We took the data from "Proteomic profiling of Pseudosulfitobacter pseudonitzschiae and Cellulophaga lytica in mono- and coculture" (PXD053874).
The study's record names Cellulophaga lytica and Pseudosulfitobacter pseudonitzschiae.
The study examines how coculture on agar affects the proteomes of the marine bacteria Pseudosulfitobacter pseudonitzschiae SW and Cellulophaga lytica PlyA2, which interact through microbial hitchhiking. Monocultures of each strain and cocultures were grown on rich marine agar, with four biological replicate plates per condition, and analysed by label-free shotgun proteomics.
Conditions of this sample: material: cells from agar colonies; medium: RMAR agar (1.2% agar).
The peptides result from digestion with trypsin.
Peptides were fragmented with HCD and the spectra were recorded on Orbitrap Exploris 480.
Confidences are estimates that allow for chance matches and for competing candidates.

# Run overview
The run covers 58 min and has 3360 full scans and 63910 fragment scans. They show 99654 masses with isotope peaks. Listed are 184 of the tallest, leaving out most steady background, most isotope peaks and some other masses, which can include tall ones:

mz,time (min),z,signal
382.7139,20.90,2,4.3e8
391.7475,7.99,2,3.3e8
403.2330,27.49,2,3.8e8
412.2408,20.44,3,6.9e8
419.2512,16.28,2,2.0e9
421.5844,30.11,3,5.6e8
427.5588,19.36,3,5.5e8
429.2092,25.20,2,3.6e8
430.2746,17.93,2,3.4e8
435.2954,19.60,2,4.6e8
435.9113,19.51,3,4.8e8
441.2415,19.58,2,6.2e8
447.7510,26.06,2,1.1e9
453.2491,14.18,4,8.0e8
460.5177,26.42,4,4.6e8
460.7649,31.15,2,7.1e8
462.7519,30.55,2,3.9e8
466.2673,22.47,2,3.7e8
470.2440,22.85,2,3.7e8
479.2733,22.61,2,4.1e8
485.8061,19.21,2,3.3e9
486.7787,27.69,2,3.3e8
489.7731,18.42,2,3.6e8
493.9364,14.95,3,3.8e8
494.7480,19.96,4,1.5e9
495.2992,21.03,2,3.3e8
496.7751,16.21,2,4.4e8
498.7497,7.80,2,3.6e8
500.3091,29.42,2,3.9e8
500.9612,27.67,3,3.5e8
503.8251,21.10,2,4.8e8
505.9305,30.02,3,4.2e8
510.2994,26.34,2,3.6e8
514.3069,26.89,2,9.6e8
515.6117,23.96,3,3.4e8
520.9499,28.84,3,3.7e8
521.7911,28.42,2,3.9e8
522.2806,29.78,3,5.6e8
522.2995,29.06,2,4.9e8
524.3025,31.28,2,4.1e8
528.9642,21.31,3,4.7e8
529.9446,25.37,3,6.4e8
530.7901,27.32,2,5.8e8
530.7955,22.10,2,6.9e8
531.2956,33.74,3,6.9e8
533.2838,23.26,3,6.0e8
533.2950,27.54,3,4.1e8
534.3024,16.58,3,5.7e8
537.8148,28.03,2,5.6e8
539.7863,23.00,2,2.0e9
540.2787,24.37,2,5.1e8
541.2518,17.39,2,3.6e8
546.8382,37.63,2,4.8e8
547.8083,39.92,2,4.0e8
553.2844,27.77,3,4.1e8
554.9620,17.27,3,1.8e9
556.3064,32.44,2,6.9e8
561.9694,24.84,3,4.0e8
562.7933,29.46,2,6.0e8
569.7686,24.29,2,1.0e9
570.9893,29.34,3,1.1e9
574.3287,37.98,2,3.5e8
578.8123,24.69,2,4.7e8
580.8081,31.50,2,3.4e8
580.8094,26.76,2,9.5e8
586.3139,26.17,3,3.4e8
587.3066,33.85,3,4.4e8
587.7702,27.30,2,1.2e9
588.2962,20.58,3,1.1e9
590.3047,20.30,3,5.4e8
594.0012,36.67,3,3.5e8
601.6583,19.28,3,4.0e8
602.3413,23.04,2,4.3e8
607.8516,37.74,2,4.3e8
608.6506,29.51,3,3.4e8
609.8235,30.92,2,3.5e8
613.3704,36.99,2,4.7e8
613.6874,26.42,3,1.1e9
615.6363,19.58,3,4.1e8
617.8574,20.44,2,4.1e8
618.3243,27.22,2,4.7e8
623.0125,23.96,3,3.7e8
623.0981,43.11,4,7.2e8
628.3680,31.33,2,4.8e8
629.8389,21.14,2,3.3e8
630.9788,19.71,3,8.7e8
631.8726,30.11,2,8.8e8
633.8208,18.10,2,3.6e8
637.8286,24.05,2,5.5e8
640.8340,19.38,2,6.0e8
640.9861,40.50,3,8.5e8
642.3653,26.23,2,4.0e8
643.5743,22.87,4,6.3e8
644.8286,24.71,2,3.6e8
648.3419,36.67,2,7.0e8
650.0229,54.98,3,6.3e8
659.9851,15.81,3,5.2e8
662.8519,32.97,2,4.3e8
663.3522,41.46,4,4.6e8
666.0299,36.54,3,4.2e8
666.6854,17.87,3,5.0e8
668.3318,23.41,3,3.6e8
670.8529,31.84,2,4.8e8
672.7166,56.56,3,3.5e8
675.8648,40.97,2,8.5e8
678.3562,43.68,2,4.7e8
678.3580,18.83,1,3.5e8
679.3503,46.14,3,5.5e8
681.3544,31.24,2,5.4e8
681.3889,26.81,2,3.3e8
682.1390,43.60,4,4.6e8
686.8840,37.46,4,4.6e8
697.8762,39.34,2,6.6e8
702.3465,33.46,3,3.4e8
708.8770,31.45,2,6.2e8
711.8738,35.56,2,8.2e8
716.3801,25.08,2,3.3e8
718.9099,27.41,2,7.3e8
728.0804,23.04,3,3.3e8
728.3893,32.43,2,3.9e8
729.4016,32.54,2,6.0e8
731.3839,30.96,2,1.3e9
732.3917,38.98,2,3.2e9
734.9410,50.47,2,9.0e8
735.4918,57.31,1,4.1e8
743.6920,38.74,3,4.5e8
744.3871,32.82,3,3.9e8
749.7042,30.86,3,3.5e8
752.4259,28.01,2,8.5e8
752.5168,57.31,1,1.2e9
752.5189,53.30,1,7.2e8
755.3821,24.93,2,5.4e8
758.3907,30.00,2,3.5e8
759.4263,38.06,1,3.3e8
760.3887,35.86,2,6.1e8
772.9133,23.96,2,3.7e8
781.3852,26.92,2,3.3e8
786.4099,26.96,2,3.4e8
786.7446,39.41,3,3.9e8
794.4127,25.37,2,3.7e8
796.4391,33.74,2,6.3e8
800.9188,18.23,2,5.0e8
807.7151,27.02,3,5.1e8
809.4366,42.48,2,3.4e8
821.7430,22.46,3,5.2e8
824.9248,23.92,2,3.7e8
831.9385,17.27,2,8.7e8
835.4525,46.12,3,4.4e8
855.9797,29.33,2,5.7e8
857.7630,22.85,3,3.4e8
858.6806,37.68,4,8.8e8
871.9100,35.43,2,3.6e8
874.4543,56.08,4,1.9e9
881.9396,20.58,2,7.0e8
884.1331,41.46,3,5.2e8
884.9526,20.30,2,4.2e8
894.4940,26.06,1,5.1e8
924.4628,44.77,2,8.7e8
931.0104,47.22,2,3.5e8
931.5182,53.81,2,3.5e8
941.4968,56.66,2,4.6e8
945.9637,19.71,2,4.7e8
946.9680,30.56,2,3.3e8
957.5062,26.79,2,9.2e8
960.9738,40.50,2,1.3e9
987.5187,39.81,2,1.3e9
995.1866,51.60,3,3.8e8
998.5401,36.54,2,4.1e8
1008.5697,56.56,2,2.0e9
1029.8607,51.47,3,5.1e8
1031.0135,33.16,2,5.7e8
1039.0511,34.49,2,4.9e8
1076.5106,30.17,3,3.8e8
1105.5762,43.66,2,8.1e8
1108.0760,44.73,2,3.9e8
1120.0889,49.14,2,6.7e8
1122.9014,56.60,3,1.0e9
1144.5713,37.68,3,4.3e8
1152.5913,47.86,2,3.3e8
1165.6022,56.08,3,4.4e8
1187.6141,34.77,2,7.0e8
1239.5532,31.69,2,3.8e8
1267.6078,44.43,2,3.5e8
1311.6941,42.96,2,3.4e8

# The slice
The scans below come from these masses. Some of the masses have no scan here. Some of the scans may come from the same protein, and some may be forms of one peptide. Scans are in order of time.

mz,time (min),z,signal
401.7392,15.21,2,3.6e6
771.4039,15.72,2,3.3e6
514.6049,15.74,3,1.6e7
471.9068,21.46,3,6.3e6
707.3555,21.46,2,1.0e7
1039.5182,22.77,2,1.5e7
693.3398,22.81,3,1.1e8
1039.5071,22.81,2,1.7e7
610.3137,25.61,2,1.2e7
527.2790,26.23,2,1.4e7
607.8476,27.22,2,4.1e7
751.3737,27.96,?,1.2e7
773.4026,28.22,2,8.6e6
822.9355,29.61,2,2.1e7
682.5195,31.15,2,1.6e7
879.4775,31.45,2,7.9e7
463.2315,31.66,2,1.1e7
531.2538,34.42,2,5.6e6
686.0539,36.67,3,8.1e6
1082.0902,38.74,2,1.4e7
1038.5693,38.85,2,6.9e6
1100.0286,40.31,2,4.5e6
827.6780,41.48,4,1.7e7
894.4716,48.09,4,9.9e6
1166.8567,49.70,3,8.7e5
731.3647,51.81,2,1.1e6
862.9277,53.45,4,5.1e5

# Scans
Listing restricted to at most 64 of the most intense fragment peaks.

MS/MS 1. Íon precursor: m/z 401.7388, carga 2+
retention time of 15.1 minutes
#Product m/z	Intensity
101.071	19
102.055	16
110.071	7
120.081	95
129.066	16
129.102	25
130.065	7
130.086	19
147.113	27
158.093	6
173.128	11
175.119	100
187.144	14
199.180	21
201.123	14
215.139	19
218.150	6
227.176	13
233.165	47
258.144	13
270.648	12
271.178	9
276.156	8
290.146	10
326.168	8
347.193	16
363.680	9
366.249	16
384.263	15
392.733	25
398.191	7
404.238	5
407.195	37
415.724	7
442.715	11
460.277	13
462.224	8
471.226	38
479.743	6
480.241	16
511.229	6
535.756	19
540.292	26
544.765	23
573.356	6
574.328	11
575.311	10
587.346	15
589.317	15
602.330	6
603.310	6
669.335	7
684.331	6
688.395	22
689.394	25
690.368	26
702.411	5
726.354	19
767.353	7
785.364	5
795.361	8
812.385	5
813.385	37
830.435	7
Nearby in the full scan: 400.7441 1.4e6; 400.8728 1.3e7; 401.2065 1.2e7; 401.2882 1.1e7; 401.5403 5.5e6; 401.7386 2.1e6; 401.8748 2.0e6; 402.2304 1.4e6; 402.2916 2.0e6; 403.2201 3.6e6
Possible sequences: {"QTLLAEK": 0.90}
Ions assigned:
147.113 → y1
276.156 → y2
347.193 → y3
460.277 → y4
573.356 → y5
129.102 → y1-H2O
130.086 → y1-NH3
258.144 → y2-H2O
326.168 → b3-NH3
101.071 → a1
392.733 → p-H2O++
102.055 → Imm-E
Looks chimeric with: FIGASGEHIDR/3 at m/z 401.21, with y1 175.119, y2 290.146, y4 540.292, y5 669.335, y6 726.354, y7 813.385

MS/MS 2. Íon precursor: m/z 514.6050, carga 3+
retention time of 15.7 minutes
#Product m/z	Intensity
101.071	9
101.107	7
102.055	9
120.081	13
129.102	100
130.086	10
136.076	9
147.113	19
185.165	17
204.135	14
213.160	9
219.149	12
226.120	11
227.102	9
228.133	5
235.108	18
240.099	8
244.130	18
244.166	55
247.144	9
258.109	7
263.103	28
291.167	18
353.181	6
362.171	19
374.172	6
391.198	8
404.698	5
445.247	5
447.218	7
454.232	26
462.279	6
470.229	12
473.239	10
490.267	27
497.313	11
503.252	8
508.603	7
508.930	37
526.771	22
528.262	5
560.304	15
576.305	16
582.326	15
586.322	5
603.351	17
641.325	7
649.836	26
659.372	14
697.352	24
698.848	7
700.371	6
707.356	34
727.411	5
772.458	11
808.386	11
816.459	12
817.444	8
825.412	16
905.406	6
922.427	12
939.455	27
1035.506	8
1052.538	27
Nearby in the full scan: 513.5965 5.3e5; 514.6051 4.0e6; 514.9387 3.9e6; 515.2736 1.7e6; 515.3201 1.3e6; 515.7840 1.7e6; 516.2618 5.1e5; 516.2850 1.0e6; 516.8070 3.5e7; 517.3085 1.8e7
Possible sequences: {"KDFVLNQDKYSGK": 0.99}
Ions assigned:
147.113 → y1
204.135 → y2
291.167 → y3
454.232 → y4
582.326 → y5
697.352 → y6
825.412 → y7
939.455 → y8
470.229 → y8++
1052.538 → y9
526.771 → y9++
576.305 → y10++
649.836 → y11++
707.356 → y12++
244.130 → b2
391.198 → b3
490.267 → b4
603.351 → b5
129.102 → y1-H2O
130.086 → y1-NH3
808.386 → y7-NH3
404.698 → y7-NH3++
922.427 → y8-NH3
1035.506 → y9-NH3
641.325 → y11-NH3++
698.848 → y12-NH3++
226.120 → b2-H2O
227.102 → b2-NH3
374.172 → b3-NH3
473.239 → b4-NH3
586.322 → b5-NH3
700.371 → b6-NH3
101.107 → a1
508.603 → p-H2O+++
508.930 → p-NH3+++
185.165 → int. VL-CO
213.160 → int. VL
219.149 → int. FV-CO
228.133 → int. LN
235.108 → int. DF-CO
247.144 → int. FV
263.103 → int. DF
362.171 → int. DFV
101.071 → Imm-Q
120.081 → Imm-F
136.076 → Imm-Y

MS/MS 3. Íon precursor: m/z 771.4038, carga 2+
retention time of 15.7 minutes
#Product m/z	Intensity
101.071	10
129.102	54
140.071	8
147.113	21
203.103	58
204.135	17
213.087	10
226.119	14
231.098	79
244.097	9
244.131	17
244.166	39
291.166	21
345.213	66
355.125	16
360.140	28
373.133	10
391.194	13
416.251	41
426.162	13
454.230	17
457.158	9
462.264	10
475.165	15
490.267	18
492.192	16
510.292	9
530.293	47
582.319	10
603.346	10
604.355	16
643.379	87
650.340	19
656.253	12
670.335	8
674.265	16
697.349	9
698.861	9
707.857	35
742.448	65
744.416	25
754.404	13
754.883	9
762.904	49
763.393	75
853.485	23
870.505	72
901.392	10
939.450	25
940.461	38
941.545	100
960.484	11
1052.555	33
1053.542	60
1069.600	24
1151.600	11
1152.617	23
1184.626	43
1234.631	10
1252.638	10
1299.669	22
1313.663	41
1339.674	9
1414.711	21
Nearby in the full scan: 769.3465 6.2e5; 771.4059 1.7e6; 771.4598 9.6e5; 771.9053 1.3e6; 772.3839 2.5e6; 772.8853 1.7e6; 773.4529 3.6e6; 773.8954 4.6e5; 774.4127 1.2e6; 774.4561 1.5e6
Same neutral mass as scan 2, at another charge and at about the same time. Shared peaks include that scan's y1, y2, y3, y4, y5, y6, y8 and y9.
Possible sequences: {"KDFVLNQDKYSGK": 0.90}
Ions assigned:
147.113 → y1
204.135 → y2
291.166 → y3
454.230 → y4
582.319 → y5
697.349 → y6
939.450 → y8
1052.555 → y9
1151.600 → y10
244.131 → b2
391.194 → b3
490.267 → b4
603.346 → b5
960.484 → b8
129.102 → y1-H2O
226.119 → b2-H2O
1234.631 → b10-NH3
101.071 → Imm-Q
Looks chimeric with: TEEDQAQVLNAPTK/2 at m/z 772.38, with b2 231.098, y3 345.213, b3 360.140, y4 416.251, b4 475.165, y5 530.293, y6 643.379, b6 674.265, y7 742.448, y8 870.505, b8 901.392, y9 941.545, y10 1069.600, y11 1184.626, y12 1313.663

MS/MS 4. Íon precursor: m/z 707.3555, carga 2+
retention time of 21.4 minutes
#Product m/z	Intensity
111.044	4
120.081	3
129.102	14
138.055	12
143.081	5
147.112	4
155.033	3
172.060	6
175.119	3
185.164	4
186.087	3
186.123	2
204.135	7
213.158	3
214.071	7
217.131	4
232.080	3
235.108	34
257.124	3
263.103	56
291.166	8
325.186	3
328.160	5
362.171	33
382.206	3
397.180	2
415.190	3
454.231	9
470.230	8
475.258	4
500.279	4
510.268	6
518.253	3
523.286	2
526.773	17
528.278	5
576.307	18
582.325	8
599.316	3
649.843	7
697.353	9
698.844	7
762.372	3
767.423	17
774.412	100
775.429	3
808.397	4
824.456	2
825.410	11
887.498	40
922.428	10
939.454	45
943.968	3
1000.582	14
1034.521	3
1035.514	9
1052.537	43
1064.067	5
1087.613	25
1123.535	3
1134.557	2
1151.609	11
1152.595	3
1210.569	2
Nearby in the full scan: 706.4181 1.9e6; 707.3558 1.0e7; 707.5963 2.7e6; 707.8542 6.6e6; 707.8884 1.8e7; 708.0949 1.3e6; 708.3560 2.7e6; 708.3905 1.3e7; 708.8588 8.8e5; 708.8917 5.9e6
Compared with scan 3, this peptide measures about 128.10 Da lighter. Recurring here: scan 3's y2, y3, y4, y5, y6, y8, y9 and y10. Shifted by that mass: scan 3's b3 to 263.103 (b2 here), b4 to 362.171 (b3 here), b5 to 475.258 (b4 here).
Possible sequences: {"DFVLNQDKYSGK": 0.99}
Ions assigned:
147.112 → y1
204.135 → y2
291.166 → y3
454.231 → y4
582.325 → y5
697.353 → y6
825.410 → y7
939.454 → y8
470.230 → y8++
1052.537 → y9
526.773 → y9++
1151.609 → y10
576.307 → y10++
649.843 → y11++
263.103 → b2
362.171 → b3
475.258 → b4
1123.535 → b9
1210.569 → b10
129.102 → y1-H2O
186.123 → y2-H2O
922.428 → y8-NH3
1034.521 → y9-H2O
1035.514 → y9-NH3
518.253 → y9-NH3++
235.108 → a2
698.844 → p-NH3++
185.164 → int. VL-CO
213.158 → int. VL
120.081 → Imm-F
Looks chimeric with: AAGQSIIPTTTGAAR/2 at m/z 707.89, with b2 143.081, y1 175.119, b4 328.160, b6 528.278, y8 774.412, y9 887.498, y10 1000.582, y11 1087.613

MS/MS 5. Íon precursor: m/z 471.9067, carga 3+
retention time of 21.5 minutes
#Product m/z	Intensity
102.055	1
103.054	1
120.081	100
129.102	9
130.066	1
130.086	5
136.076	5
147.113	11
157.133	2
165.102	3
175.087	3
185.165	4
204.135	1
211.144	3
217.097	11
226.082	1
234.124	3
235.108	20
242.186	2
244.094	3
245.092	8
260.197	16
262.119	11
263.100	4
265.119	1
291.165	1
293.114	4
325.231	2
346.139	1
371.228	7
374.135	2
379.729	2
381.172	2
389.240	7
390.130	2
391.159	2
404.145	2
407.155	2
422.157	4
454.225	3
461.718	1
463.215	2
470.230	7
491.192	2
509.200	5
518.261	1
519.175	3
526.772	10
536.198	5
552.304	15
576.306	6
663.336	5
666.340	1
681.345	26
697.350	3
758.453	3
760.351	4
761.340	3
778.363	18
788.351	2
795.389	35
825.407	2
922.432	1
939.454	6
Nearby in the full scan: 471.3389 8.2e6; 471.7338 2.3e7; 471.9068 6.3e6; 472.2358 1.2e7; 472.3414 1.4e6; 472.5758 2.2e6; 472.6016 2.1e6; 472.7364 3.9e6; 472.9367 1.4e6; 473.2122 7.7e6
Same neutral mass as scan 4, at another charge and at about the same time. Recurring here: scan 4's y3, y4, y6, y7, y8, y8++, y9++ and y10++.
Possible sequences: {"DFVLNQDKYSGK": 0.99}
Ions assigned:
147.113 → y1
204.135 → y2
291.165 → y3
454.225 → y4
697.350 → y6
825.407 → y7
939.454 → y8
470.230 → y8++
526.772 → y9++
576.306 → y10++
263.100 → b2
129.102 → y1-H2O
130.086 → y1-NH3
922.432 → y8-NH3
461.718 → y8-NH3++
518.261 → y9-NH3++
245.092 → b2-H2O
235.108 → a2
244.094 → int. QD
120.081 → Imm-F
136.076 → Imm-Y
Looks chimeric with: FNEYELK/2 at m/z 471.73, with y2 260.197, b2 262.119, y3 389.240, b3 391.159, y4 552.304, y5 681.345, y6 795.389

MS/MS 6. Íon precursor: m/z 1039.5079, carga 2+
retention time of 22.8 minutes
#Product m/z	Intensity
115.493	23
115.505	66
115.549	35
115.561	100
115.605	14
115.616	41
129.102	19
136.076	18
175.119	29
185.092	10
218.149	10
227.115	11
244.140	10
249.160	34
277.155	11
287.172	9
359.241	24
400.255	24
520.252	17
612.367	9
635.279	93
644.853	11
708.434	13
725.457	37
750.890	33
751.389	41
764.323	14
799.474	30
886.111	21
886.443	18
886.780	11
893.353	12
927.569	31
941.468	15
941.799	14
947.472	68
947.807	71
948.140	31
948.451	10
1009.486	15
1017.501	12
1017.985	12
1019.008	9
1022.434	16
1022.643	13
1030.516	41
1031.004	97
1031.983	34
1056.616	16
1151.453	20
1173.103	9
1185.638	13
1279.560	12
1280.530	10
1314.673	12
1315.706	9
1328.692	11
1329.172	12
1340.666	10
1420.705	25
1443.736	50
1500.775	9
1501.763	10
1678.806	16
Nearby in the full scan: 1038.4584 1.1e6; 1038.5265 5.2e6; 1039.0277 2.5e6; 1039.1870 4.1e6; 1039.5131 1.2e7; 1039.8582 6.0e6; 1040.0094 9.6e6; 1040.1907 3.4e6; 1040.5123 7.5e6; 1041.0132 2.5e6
Possible sequences: {"SRFEDEEEEKPITEALR": 0.99}
Ions assigned:
175.119 → y1
359.241 → y3
799.474 → y7
927.569 → y8
1056.616 → y9
1185.638 → y10
1443.736 → y12
244.140 → b2
520.252 → b4
635.279 → b5
764.323 → b6
893.353 → b7
1151.453 → b9
1279.560 → b10
227.115 → b2-NH3
1030.516 → p-H2O++
1031.004 → p-NH3++

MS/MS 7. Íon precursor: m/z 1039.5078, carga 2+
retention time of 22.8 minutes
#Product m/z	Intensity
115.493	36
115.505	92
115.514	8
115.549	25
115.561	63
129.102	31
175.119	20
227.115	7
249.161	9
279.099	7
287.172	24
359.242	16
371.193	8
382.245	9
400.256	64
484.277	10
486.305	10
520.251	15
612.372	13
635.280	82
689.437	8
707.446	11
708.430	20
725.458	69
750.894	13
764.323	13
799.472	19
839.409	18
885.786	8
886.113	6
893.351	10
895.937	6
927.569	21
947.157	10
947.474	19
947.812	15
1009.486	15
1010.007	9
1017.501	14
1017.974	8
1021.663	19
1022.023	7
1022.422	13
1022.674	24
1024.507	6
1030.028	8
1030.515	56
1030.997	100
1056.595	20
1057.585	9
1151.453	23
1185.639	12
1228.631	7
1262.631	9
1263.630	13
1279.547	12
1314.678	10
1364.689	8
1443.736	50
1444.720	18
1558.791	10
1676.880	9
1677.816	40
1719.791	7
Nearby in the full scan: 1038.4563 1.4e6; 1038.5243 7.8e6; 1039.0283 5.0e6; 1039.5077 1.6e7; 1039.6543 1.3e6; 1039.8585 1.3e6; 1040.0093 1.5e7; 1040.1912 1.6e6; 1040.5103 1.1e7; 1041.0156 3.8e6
The same precursor as scan 6 and at about the same time. The peaks in common include scan 6's b10, y1, y3, y7, y8, y9, y10 and y12.
Possible sequences: {"SRFEDEEEEKPITEALR": 0.99}
Ions assigned:
175.119 → y1
359.242 → y3
799.472 → y7
927.569 → y8
1056.595 → y9
1185.639 → y10
1314.678 → y11
1443.736 → y12
520.251 → b4
635.280 → b5
764.323 → b6
893.351 → b7
1022.422 → b8
1151.453 → b9
1279.547 → b10
1719.791 → b14
227.115 → b2-NH3
1030.515 → p-H2O++
1030.997 → p-NH3++

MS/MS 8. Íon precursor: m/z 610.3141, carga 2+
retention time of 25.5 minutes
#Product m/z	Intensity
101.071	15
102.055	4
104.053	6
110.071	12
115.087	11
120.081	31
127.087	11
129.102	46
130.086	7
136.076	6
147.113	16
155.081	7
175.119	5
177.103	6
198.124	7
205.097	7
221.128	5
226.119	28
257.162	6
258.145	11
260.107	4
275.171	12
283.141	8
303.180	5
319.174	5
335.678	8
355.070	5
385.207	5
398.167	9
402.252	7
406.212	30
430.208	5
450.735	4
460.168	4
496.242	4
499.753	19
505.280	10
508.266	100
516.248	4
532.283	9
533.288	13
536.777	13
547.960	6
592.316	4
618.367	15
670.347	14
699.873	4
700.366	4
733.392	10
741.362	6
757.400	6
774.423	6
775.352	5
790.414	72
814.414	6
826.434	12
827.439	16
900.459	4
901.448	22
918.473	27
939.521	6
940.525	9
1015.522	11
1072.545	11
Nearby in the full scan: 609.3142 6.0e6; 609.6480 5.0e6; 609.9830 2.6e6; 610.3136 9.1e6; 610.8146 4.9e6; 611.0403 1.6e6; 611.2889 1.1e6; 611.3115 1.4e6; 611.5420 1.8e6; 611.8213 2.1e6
Possible sequences: {"FGPQGDLVMQK": 0.99}
Ions assigned:
147.113 → y1
275.171 → y2
406.212 → y3
505.280 → y4
618.367 → y5
733.392 → y6
790.414 → y7
918.473 → y8
1015.522 → y9
508.266 → y9++
1072.545 → y10
536.777 → y10++
205.097 → b2
430.208 → b4
814.414 → b8
129.102 → y1-H2O
130.086 → y1-NH3
257.162 → y2-H2O
258.145 → y2-NH3
900.459 → y8-H2O
901.448 → y8-NH3
450.735 → y8-H2O++
499.753 → y9-NH3++
177.103 → a2
127.087 → int. GP-CO
155.081 → int. GP
198.124 → int. PQ-CO
226.119 → int. PQ
260.107 → int. MQ
283.141 → int. GPQ
385.207 → int. GDLV
398.167 → int. PQGD
101.071 → Imm-Q
104.053 → Imm-M
120.081 → Imm-F

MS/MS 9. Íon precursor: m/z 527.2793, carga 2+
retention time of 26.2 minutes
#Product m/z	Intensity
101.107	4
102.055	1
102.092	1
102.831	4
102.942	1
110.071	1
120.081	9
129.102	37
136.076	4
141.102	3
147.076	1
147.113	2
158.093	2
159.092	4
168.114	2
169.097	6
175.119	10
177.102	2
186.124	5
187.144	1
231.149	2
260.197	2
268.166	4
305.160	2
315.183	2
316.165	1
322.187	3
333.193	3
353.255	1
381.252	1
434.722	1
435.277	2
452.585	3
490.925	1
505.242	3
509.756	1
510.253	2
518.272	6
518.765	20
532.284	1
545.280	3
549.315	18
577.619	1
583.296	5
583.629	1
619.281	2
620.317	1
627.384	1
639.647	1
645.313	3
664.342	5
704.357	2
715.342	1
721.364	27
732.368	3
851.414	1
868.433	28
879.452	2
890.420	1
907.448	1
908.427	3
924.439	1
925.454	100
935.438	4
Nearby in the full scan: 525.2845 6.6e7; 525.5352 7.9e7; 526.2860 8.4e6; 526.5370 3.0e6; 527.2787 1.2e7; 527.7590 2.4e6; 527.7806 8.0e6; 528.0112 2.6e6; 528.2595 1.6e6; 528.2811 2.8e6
Possible sequences: {"KGFGDNLFR": 0.99}
Ions assigned:
175.119 → y1
322.187 → y2
549.315 → y4
664.342 → y5
721.364 → y6
868.433 → y7
434.722 → y7++
925.454 → y8
186.124 → b2
333.193 → b3
505.242 → b5
619.281 → b6
732.368 → b7
158.093 → y1-NH3
305.160 → y2-NH3
532.284 → y4-NH3
907.448 → y8-H2O
908.427 → y8-NH3
168.114 → b2-H2O
169.097 → b2-NH3
315.183 → b3-H2O
316.165 → b3-NH3
715.342 → b7-NH3
101.107 → a1
518.272 → p-H2O++
518.765 → p-NH3++
120.081 → Imm-F

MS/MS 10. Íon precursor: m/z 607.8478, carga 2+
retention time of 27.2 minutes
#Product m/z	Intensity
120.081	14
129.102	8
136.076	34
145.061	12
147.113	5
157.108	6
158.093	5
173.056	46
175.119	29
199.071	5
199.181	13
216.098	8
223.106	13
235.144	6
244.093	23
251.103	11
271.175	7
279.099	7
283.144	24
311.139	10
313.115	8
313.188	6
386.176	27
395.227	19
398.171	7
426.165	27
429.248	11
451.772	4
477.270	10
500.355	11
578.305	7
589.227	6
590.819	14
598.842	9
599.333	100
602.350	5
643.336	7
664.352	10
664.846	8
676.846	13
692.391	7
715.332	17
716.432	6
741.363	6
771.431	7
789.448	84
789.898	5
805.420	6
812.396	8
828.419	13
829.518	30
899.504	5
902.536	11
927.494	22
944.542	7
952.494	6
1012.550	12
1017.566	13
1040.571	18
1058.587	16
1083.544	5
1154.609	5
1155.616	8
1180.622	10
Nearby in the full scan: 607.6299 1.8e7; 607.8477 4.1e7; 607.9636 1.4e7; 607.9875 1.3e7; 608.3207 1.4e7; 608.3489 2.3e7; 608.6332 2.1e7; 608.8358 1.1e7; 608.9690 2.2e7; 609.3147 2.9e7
Possible sequences: {"RNDISELVLR": 0.99}
Ions assigned:
175.119 → y1
500.355 → y4
716.432 → y6
829.518 → y7
944.542 → y8
1058.587 → y9
386.176 → b3
715.332 → b6
828.419 → b7
927.494 → b8
1040.571 → b9
157.108 → y1-H2O
158.093 → y1-NH3
271.175 → y2-NH3
598.842 → p-H2O++
599.333 → p-NH3++
Looks chimeric with: DGASYFYDIPSKTQTK/3 at m/z 607.63, with y1 147.113, b2 173.056, b3 244.093, y6 692.391, y7 789.448, y8 902.536, y10 1180.622

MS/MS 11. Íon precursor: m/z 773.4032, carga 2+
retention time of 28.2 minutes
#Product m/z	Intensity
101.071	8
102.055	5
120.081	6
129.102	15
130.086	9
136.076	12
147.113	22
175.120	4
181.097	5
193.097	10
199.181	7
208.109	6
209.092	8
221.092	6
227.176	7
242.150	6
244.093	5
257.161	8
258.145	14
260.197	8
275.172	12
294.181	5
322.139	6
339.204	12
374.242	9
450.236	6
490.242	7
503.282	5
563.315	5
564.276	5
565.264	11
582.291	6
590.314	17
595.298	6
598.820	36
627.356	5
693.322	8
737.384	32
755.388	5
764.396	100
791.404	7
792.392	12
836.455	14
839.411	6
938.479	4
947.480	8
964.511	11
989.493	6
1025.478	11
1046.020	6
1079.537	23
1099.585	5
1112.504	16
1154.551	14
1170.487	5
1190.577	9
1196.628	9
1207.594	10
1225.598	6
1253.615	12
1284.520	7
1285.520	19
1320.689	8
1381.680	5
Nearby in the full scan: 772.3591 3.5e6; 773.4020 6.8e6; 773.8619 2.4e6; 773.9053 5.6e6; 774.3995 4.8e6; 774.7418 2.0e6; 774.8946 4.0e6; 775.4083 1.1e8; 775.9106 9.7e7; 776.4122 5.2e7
Possible sequences: {"QPIQDQVFSEVQK": 0.99}
Ions assigned:
147.113 → y1
275.172 → y2
374.242 → y3
503.282 → y4
590.314 → y5
737.384 → y6
836.455 → y7
964.511 → y8
1079.537 → y9
1207.594 → y10
1320.689 → y11
339.204 → b3
582.291 → b5
129.102 → y1-H2O
130.086 → y1-NH3
257.161 → y2-H2O
258.145 → y2-NH3
947.480 → y8-NH3
1190.577 → y10-NH3
595.298 → y10-H2O++
208.109 → b2-H2O
209.092 → b2-NH3
450.236 → b4-NH3
564.276 → b5-H2O
565.264 → b5-NH3
693.322 → b6-NH3
791.404 → b7-H2O
792.392 → b7-NH3
938.479 → b8-H2O
1154.551 → b10-H2O
1253.615 → b11-H2O
1381.680 → b12-H2O
101.071 → a1
764.396 → p-H2O++
242.150 → int. IQ
244.093 → int. QD
102.055 → Imm-E
120.081 → Imm-F

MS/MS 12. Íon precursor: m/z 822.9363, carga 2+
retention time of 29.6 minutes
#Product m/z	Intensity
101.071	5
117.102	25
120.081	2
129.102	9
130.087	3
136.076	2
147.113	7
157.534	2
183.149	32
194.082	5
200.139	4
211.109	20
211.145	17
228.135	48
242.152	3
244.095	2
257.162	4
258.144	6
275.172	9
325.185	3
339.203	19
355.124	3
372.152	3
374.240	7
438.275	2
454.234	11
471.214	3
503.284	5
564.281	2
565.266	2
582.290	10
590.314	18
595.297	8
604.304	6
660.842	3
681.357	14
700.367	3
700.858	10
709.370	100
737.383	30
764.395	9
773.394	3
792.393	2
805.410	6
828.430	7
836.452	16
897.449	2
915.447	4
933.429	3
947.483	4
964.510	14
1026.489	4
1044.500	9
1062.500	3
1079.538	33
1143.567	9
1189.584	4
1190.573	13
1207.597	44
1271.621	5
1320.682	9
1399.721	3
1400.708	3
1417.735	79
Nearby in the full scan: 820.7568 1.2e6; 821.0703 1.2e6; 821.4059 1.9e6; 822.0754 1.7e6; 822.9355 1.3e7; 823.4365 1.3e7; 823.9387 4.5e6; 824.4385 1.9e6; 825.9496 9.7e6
Compared with scan 11, the neutral mass is about 99.07 Da heavier. The peaks in common include that scan's y4, y5, y6, y7, y8, y9, y10 and y11. Moved by the same mass: scan 11's b3 to 438.275 (b4 here), b5 to 681.357 (b6 here).
Possible sequences: {"VQPIQDQVFSEVQK": 0.99}
Ions assigned:
147.113 → y1
275.172 → y2
374.240 → y3
503.284 → y4
590.314 → y5
737.383 → y6
836.452 → y7
964.510 → y8
1079.538 → y9
1207.597 → y10
604.304 → y10++
1320.682 → y11
660.842 → y11++
1417.735 → y12
709.370 → y12++
773.394 → y13++
228.135 → b2
325.185 → b3
438.275 → b4
681.357 → b6
1271.621 → b11
129.102 → y1-H2O
130.087 → y1-NH3
257.162 → y2-H2O
258.144 → y2-NH3
947.483 → y8-NH3
1189.584 → y10-H2O
1190.573 → y10-NH3
595.297 → y10-H2O++
1399.721 → y12-H2O
1400.708 → y12-NH3
700.367 → y12-H2O++
700.858 → y12-NH3++
764.395 → y13-H2O++
211.109 → b2-NH3
792.393 → b7-NH3
200.139 → a2
183.149 → int. PI-CO
211.145 → int. PI
242.152 → int. IQ
244.095 → int. QD
339.203 → int. QPI
372.152 → int. QDQ
582.290 → int. PIQDQ
101.071 → Imm-Q
120.081 → Imm-F

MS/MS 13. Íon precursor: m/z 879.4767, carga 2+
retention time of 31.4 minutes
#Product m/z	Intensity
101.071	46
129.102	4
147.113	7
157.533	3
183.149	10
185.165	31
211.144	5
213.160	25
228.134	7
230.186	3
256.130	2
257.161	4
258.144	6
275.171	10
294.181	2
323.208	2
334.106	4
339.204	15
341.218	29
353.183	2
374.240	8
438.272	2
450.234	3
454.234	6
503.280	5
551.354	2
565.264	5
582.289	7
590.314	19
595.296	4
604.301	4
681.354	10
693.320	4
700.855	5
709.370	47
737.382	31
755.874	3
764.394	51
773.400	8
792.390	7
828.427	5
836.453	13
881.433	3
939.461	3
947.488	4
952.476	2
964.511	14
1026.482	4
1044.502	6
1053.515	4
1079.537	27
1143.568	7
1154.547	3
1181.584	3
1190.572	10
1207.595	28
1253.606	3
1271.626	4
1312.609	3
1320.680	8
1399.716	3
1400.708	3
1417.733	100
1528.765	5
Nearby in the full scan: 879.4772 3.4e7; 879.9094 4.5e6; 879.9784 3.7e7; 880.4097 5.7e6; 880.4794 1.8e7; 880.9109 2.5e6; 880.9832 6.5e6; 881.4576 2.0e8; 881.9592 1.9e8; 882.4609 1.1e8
Relative to scan 12, the neutral mass is about 113.08 Da heavier. Shared peaks include scan 12's y8, y9, y10, y10++, y11, y12, y12++ and y13++. Shifted by that mass: scan 12's b2 to 341.218 (b3 here), b3 to 438.272 (b4 here), b4 to 551.354 (b5 here).
Possible sequences: {"LVQPIQDQVFSEVQK": 0.99}
Ions assigned:
147.113 → y1
275.171 → y2
374.240 → y3
503.280 → y4
590.314 → y5
737.382 → y6
836.453 → y7
964.511 → y8
1079.537 → y9
1207.595 → y10
604.301 → y10++
1320.680 → y11
1417.733 → y12
709.370 → y12++
773.400 → y13++
213.160 → b2
341.218 → b3
438.272 → b4
551.354 → b5
129.102 → y1-H2O
257.161 → y2-H2O
258.144 → y2-NH3
947.488 → y8-NH3
1190.572 → y10-NH3
595.296 → y10-H2O++
1399.716 → y12-H2O
1400.708 → y12-NH3
700.855 → y12-NH3++
1528.765 → y13-NH3
764.394 → y13-H2O++
323.208 → b3-H2O
185.165 → a2
183.149 → int. PI-CO
211.144 → int. PI
228.134 → int. VQ
339.204 → int. QPI
582.289 → int. PIQDQ
681.354 → int. PIQDQV
101.071 → Imm-Q
Looks chimeric with: AM(+15.99)DLMQTASLNGFDTK/2 at m/z 879.91, with b3 334.106, y8 881.433, y9 952.476, y10 1053.515, y11 1181.584

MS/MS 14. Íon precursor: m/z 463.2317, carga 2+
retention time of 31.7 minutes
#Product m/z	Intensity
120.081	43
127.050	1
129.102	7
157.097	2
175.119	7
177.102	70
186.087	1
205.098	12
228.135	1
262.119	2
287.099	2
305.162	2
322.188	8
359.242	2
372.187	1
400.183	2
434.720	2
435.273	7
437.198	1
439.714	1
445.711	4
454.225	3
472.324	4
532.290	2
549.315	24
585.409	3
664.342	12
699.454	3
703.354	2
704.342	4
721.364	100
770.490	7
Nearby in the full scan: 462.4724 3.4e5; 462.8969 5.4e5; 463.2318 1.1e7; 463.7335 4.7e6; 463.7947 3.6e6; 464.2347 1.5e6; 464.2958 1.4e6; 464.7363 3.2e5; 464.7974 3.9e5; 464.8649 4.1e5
Against scan 9, this peptide measures about 128.10 Da lighter. Recurring here: that scan's y1, y2, y4, y5, y6 and y7++. Moved by the same mass: scan 9's b3 to 205.098 (b2 here).
Possible sequences: {"GFGDNLFR": 0.99}
Ions assigned:
175.119 → y1
322.188 → y2
435.273 → y3
549.315 → y4
664.342 → y5
721.364 → y6
434.720 → y7++
205.098 → b2
262.119 → b3
305.162 → y2-NH3
532.290 → y4-NH3
703.354 → y6-H2O
704.342 → y6-NH3
177.102 → a2
454.225 → p-H2O++
228.135 → int. NL
287.099 → int. GDN
400.183 → int. GDNL
120.081 → Imm-F

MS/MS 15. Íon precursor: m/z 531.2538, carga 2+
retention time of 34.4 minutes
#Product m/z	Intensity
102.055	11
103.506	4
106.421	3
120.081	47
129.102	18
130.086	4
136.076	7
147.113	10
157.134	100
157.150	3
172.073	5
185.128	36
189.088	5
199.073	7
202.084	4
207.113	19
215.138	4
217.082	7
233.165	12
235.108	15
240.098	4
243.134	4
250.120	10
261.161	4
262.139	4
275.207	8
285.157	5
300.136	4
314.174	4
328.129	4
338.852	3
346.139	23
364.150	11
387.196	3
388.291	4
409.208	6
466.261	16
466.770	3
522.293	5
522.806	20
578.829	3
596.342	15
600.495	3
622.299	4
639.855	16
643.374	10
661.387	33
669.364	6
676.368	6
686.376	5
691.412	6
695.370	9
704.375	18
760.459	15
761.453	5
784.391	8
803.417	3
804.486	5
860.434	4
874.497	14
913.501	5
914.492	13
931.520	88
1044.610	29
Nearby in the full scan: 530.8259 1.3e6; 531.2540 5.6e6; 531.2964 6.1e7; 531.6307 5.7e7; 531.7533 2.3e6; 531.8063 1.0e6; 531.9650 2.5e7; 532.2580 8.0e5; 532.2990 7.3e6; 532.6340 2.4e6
Possible sequences: {"NYDFIFDK": 0.90}
Ions assigned:
147.113 → y1
262.139 → y2
409.208 → y3
522.293 → y4
669.364 → y5
784.391 → y6
129.102 → y1-H2O
130.086 → y1-NH3
250.120 → a2
120.081 → Imm-F
136.076 → Imm-Y
Looks chimeric with: ALESFLGNVEGSLKK/3 at m/z 531.30, with b2 185.128, y2 275.207, b3 314.174, y3 388.291, y6 661.387, y7 760.459, y8 874.497, y9 931.520, y10 1044.610

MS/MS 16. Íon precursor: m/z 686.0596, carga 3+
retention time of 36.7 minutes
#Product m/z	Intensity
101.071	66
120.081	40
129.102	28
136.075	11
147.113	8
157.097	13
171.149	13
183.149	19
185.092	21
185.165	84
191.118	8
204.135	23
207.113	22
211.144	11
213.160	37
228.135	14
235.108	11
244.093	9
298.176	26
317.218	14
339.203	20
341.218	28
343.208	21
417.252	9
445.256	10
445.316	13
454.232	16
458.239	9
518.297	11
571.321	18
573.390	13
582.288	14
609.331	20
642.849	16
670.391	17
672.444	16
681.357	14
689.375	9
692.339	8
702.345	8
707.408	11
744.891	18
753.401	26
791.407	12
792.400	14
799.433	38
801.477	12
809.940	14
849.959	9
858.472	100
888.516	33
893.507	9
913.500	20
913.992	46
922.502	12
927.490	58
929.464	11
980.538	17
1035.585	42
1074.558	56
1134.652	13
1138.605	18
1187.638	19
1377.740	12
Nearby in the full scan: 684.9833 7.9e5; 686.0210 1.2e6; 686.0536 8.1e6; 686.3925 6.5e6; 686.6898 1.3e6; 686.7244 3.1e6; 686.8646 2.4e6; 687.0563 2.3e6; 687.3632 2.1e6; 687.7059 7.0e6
Compared with scan 13, this peptide measures about 298.22 Da heavier. Recurring here: that scan's b2, b3 and y1. Moved by the same mass: that scan's y3 to 672.444 (y6 here), y5 to 888.516 (y8 here), y6 to 1035.585 (y9 here), y7 to 1134.652 (y10 here), y9 to 1377.740 (y12 here).
Possible sequences: {"LVQPIQDQVFSEVQKIGK": 0.90}
Ions assigned:
147.113 → y1
204.135 → y2
317.218 → y3
445.316 → y4
672.444 → y6
801.477 → y7
888.516 → y8
1035.585 → y9
518.297 → y9++
1134.652 → y10
1377.740 → y12
689.375 → y12++
753.401 → y13++
809.940 → y14++
858.472 → y15++
213.160 → b2
341.218 → b3
922.502 → b8
129.102 → y1-H2O
744.891 → y13-NH3++
849.959 → y15-NH3++
913.500 → y16-H2O++
913.992 → y16-NH3++
185.165 → a2
183.149 → int. PI-CO
207.113 → int. FS-CO
211.144 → int. PI
228.135 → int. VQ
235.108 → int. FS
244.093 → int. QD
339.203 → int. QPI
454.232 → int. PIQD
582.288 → int. PIQDQ
681.357 → int. PIQDQV
101.071 → Imm-Q
120.081 → Imm-F
Looks chimeric with: SPLFQEVLDAPR/2 at m/z 686.37, with b2 185.092, b3 298.176, y3 343.208, y4 458.239, y5 571.321, y6 670.391, b6 702.345, y7 799.433, y8 927.490, y9 1074.558, y10 1187.638

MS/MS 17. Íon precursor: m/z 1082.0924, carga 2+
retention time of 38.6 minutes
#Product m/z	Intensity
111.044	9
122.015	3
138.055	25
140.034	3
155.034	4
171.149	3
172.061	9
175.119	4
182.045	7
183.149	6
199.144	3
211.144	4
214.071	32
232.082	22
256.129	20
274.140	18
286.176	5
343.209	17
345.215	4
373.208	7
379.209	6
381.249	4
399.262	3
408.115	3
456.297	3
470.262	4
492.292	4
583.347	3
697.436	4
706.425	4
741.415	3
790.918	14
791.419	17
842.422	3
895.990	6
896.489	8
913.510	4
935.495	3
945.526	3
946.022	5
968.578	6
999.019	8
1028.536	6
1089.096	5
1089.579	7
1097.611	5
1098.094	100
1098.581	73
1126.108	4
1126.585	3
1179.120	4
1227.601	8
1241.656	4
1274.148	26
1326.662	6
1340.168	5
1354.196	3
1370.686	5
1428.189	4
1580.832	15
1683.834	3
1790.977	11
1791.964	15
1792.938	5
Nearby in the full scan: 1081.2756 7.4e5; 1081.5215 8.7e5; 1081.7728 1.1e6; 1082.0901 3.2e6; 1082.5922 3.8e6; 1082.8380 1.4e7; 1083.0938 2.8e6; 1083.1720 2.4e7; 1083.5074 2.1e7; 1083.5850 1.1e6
Possible sequences: {"SSVVPLPIENVDTDQIIPAR": 0.99}
Ions assigned:
175.119 → y1
343.209 → y3
456.297 → y4
697.436 → y6
913.510 → y8
1028.536 → y9
1241.656 → y11
1370.686 → y12
1580.832 → y14
790.918 → y14++
1790.977 → y16
895.990 → y16++
945.526 → y17++
274.140 → b3
373.208 → b4
470.262 → b5
583.347 → b6
896.489 → y8-NH3
256.129 → b3-H2O
345.215 → a4
286.176 → int. SVV
791.419 → y14++ isotope
946.022 → y17++ isotope

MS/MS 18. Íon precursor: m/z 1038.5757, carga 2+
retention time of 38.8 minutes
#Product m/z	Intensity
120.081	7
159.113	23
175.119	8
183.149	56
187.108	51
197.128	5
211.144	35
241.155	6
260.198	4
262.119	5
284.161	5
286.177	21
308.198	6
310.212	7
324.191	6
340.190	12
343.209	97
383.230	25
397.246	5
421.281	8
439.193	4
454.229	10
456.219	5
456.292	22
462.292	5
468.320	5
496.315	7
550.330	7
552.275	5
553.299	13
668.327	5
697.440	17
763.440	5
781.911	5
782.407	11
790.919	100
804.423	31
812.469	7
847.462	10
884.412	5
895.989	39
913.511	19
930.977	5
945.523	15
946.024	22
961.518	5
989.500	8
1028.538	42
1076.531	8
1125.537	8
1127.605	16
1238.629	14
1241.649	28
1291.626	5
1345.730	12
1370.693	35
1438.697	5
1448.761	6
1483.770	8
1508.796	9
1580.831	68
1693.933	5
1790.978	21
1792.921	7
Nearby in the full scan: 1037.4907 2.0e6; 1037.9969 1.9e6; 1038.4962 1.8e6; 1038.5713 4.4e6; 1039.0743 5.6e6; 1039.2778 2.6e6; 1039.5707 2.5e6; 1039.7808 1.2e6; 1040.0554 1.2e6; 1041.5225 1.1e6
Against scan 17, the neutral mass is about 87.03 Da lighter. Shared peaks include scan 17's y9, y11, y12, y14, y14++, y16, y16++ and y17++. Shifted by that mass: scan 17's b3 to 187.108 (b2 here), b4 to 286.177 (b3 here), b5 to 383.230 (b4 here), b6 to 496.315 (b5 here).
Possible sequences: {"SVVPLPIENVDTDQIIPAR": 0.99}
Ions assigned:
175.119 → y1
343.209 → y3
456.292 → y4
697.440 → y6
812.469 → y7
913.511 → y8
1028.538 → y9
1127.605 → y10
1241.649 → y11
1370.693 → y12
1483.770 → y13
1580.831 → y14
790.919 → y14++
847.462 → y15++
1790.978 → y16
895.989 → y16++
945.523 → y17++
187.108 → b2
286.177 → b3
383.230 → b4
496.315 → b5
781.911 → y14-H2O++
782.407 → y14-NH3++
159.113 → a2
468.320 → a5
183.149 → int. PL-CO
197.128 → int. VP
211.144 → int. PL
308.198 → int. PLP
310.212 → int. VPL
340.190 → int. PIE
421.281 → int. PLPI
454.229 → int. PIEN
553.299 → int. PIENV
668.327 → int. PIENVD
946.024 → y17++ isotope

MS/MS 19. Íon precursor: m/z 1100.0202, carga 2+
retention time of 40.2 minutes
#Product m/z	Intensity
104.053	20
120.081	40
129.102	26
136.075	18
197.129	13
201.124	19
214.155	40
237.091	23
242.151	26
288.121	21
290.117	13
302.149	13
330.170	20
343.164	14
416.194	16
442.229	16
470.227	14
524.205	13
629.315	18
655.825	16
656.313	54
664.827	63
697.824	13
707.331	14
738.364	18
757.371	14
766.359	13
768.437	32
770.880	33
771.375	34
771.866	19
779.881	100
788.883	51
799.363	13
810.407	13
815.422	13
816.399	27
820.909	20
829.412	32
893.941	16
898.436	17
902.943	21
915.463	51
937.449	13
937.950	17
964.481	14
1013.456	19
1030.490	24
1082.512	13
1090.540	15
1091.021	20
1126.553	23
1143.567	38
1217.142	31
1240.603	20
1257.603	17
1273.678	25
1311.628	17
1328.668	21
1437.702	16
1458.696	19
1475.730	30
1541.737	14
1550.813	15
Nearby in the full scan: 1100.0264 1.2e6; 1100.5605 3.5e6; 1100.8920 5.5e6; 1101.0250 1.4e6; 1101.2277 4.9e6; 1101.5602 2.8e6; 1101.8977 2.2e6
Possible sequences: no confident match

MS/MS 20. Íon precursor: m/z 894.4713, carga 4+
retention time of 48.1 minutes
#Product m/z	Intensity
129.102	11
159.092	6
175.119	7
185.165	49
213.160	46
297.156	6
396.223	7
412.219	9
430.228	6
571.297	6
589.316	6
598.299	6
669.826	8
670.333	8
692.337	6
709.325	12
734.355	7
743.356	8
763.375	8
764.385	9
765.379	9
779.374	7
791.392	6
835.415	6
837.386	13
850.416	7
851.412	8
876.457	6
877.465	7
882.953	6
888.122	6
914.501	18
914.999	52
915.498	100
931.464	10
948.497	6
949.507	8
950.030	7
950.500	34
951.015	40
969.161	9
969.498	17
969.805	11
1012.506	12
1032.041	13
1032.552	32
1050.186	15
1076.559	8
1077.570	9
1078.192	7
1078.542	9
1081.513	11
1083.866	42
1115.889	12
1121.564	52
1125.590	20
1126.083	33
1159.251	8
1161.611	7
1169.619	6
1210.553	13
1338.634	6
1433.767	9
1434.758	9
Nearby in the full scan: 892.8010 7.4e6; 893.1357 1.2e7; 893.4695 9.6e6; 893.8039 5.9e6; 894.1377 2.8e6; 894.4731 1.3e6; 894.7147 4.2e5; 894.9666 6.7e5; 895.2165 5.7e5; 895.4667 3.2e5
Possible sequences: {"VLLTNELIEEREEEIALLEKEMLQYQQDR": 0.90}
Ions assigned:
175.119 → y1
709.325 → y5
837.386 → y6
1081.513 → y8
1210.553 → y9
1338.634 → y10
669.826 → y10++
734.355 → y11++
882.953 → y14++
931.464 → y22+++
969.161 → y23+++
1050.186 → y25+++
1083.866 → y26+++
1121.564 → y27+++
1159.251 → y28+++
213.160 → b2
1433.767 → b24++
185.165 → a2
670.333 → y10++ isotope
969.498 → y23+++ isotope

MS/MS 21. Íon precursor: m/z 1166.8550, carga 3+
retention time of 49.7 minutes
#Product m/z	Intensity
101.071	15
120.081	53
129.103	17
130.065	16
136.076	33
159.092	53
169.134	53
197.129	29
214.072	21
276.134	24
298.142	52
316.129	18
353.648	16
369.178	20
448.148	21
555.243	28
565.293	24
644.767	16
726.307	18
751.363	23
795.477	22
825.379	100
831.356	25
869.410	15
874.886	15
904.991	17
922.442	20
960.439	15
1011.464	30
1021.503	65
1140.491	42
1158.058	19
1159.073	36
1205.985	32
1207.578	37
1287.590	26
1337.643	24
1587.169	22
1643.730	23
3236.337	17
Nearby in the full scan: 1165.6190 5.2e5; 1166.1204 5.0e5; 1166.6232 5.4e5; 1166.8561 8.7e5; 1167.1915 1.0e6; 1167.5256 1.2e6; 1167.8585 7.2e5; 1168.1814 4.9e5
Possible sequences: no peptide assigned

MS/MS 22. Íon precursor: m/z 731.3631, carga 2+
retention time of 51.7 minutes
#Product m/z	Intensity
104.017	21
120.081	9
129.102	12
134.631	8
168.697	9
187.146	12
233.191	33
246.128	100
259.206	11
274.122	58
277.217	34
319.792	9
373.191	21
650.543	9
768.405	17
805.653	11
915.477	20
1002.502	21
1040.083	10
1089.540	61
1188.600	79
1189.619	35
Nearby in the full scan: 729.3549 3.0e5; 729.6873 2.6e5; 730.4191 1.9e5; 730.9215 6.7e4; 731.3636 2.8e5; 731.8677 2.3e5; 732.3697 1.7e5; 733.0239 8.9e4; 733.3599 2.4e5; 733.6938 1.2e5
Possible sequences: {"C[+71.0371]VVSSFFADIFR": 0.90}
Ions assigned:
768.405 → y6
915.477 → y7
1002.502 → y8
1089.540 → y9
1188.600 → y10
274.122 → b2
373.191 → b3
246.128 → a2
120.081 → Imm-F

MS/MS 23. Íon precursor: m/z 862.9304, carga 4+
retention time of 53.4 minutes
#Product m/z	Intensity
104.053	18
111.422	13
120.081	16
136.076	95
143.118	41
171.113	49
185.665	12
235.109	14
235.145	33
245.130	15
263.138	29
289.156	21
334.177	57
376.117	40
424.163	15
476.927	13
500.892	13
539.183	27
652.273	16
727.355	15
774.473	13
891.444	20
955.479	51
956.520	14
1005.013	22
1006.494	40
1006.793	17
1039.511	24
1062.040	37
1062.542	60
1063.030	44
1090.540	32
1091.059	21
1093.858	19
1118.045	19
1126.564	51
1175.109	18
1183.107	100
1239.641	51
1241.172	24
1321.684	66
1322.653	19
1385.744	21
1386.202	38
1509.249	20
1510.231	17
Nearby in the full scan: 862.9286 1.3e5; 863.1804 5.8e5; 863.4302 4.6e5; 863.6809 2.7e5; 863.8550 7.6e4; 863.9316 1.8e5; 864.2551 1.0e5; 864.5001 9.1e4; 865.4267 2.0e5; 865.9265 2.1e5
Possible sequences: {"VAYVDMEYILENVEEYREATEQLASKVEK": 0.90}
Ions assigned:
774.473 → y7
955.479 → y16++
1005.013 → y17++
1062.040 → y18++
1126.564 → y19++
1183.107 → y20++
1239.641 → y21++
171.113 → b2
334.177 → b3
1118.045 → y19-NH3++
143.118 → a2
235.109 → int. AY
235.145 → int. YV-CO
263.138 → int. YV
376.117 → int. DME
539.183 → int. DMEY
104.053 → Imm-M
136.076 → Imm-Y
1062.542 → y18++ isotope

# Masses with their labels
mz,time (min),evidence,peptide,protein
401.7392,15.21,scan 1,QTLLAEK,Outer membrane chaperone Skp (OmpH) (F0RD68)
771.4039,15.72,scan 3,KDFVLNQDKYSGK,3-isopropylmalate dehydratase small subunit (F0RAZ8)
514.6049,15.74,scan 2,KDFVLNQDKYSGK,3-isopropylmalate dehydratase small subunit (F0RAZ8)
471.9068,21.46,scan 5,DFVLNQDKYSGK,3-isopropylmalate dehydratase small subunit (F0RAZ8)
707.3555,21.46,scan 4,DFVLNQDKYSGK,3-isopropylmalate dehydratase small subunit (F0RAZ8)
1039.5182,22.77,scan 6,SRFEDEEEEKPITEALR,Outer membrane chaperone Skp (OmpH) (F0RD68)
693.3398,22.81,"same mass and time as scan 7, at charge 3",SRFEDEEEEKPITEALR,Outer membrane chaperone Skp (OmpH) (F0RD68)
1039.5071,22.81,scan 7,SRFEDEEEEKPITEALR,Outer membrane chaperone Skp (OmpH) (F0RD68)
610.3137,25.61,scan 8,FGPQGDLVMQK,Outer membrane chaperone Skp (OmpH) (F0RD68)
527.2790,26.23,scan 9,KGFGDNLFR,3-isopropylmalate dehydratase small subunit (F0RAZ8)
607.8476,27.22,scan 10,RNDISELVLR,Outer membrane chaperone Skp (OmpH) (F0RD68)
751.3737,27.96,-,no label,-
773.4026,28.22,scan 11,QPIQDQVFSEVQK,Outer membrane chaperone Skp (OmpH) (F0RD68)
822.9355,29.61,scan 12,VQPIQDQVFSEVQK,Outer membrane chaperone Skp (OmpH) (F0RD68)
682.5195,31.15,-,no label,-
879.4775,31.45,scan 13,LVQPIQDQVFSEVQK,Outer membrane chaperone Skp (OmpH) (F0RD68)
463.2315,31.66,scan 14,GFGDNLFR,3-isopropylmalate dehydratase small subunit (F0RAZ8)
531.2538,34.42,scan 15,NYDFIFDK,Outer membrane chaperone Skp (OmpH) (F0RD68)
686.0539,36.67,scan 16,LVQPIQDQVFSEVQKIGK,Outer membrane chaperone Skp (OmpH) (F0RD68)
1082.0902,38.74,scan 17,SSVVPLPIENVDTDQIIPAR,3-isopropylmalate dehydratase small subunit (F0RAZ8)
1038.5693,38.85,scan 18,SVVPLPIENVDTDQIIPAR,3-isopropylmalate dehydratase small subunit (F0RAZ8)
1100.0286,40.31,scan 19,no label,-
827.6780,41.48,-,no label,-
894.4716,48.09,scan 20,VLLTNELIEEREEEIALLEKEMLQYQQDR,Outer membrane chaperone Skp (OmpH) (F0RD68)
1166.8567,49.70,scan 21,no label,-
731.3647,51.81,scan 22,C[+71.0371]VVSSFFADIFR,3-isopropylmalate dehydratase small subunit (F0RAZ8)
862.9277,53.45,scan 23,VAYVDMEYILENVEEYREATEQLASKVEK,Outer membrane chaperone Skp (OmpH) (F0RD68)

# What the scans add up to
- Scans 1, 6, 7, 8, 10, 11, 12, 13, 15, 16, 20 and 23: 11 peptides of Outer membrane chaperone Skp (OmpH) (Celly_1947, F0RD68). These scans cover residues 26-54, 71-117, 120-137, 140-147, 159-168 and 185-201 of its 261 residues.
- Scans 2, 3, 4, 5, 9, 14, 17, 18 and 22: 7 peptides of 3-isopropylmalate dehydratase small subunit (Celly_2758, F0RAZ8). These scans cover residues 11-30, 38-46, 58-70 and 98-109 of its 198 residues.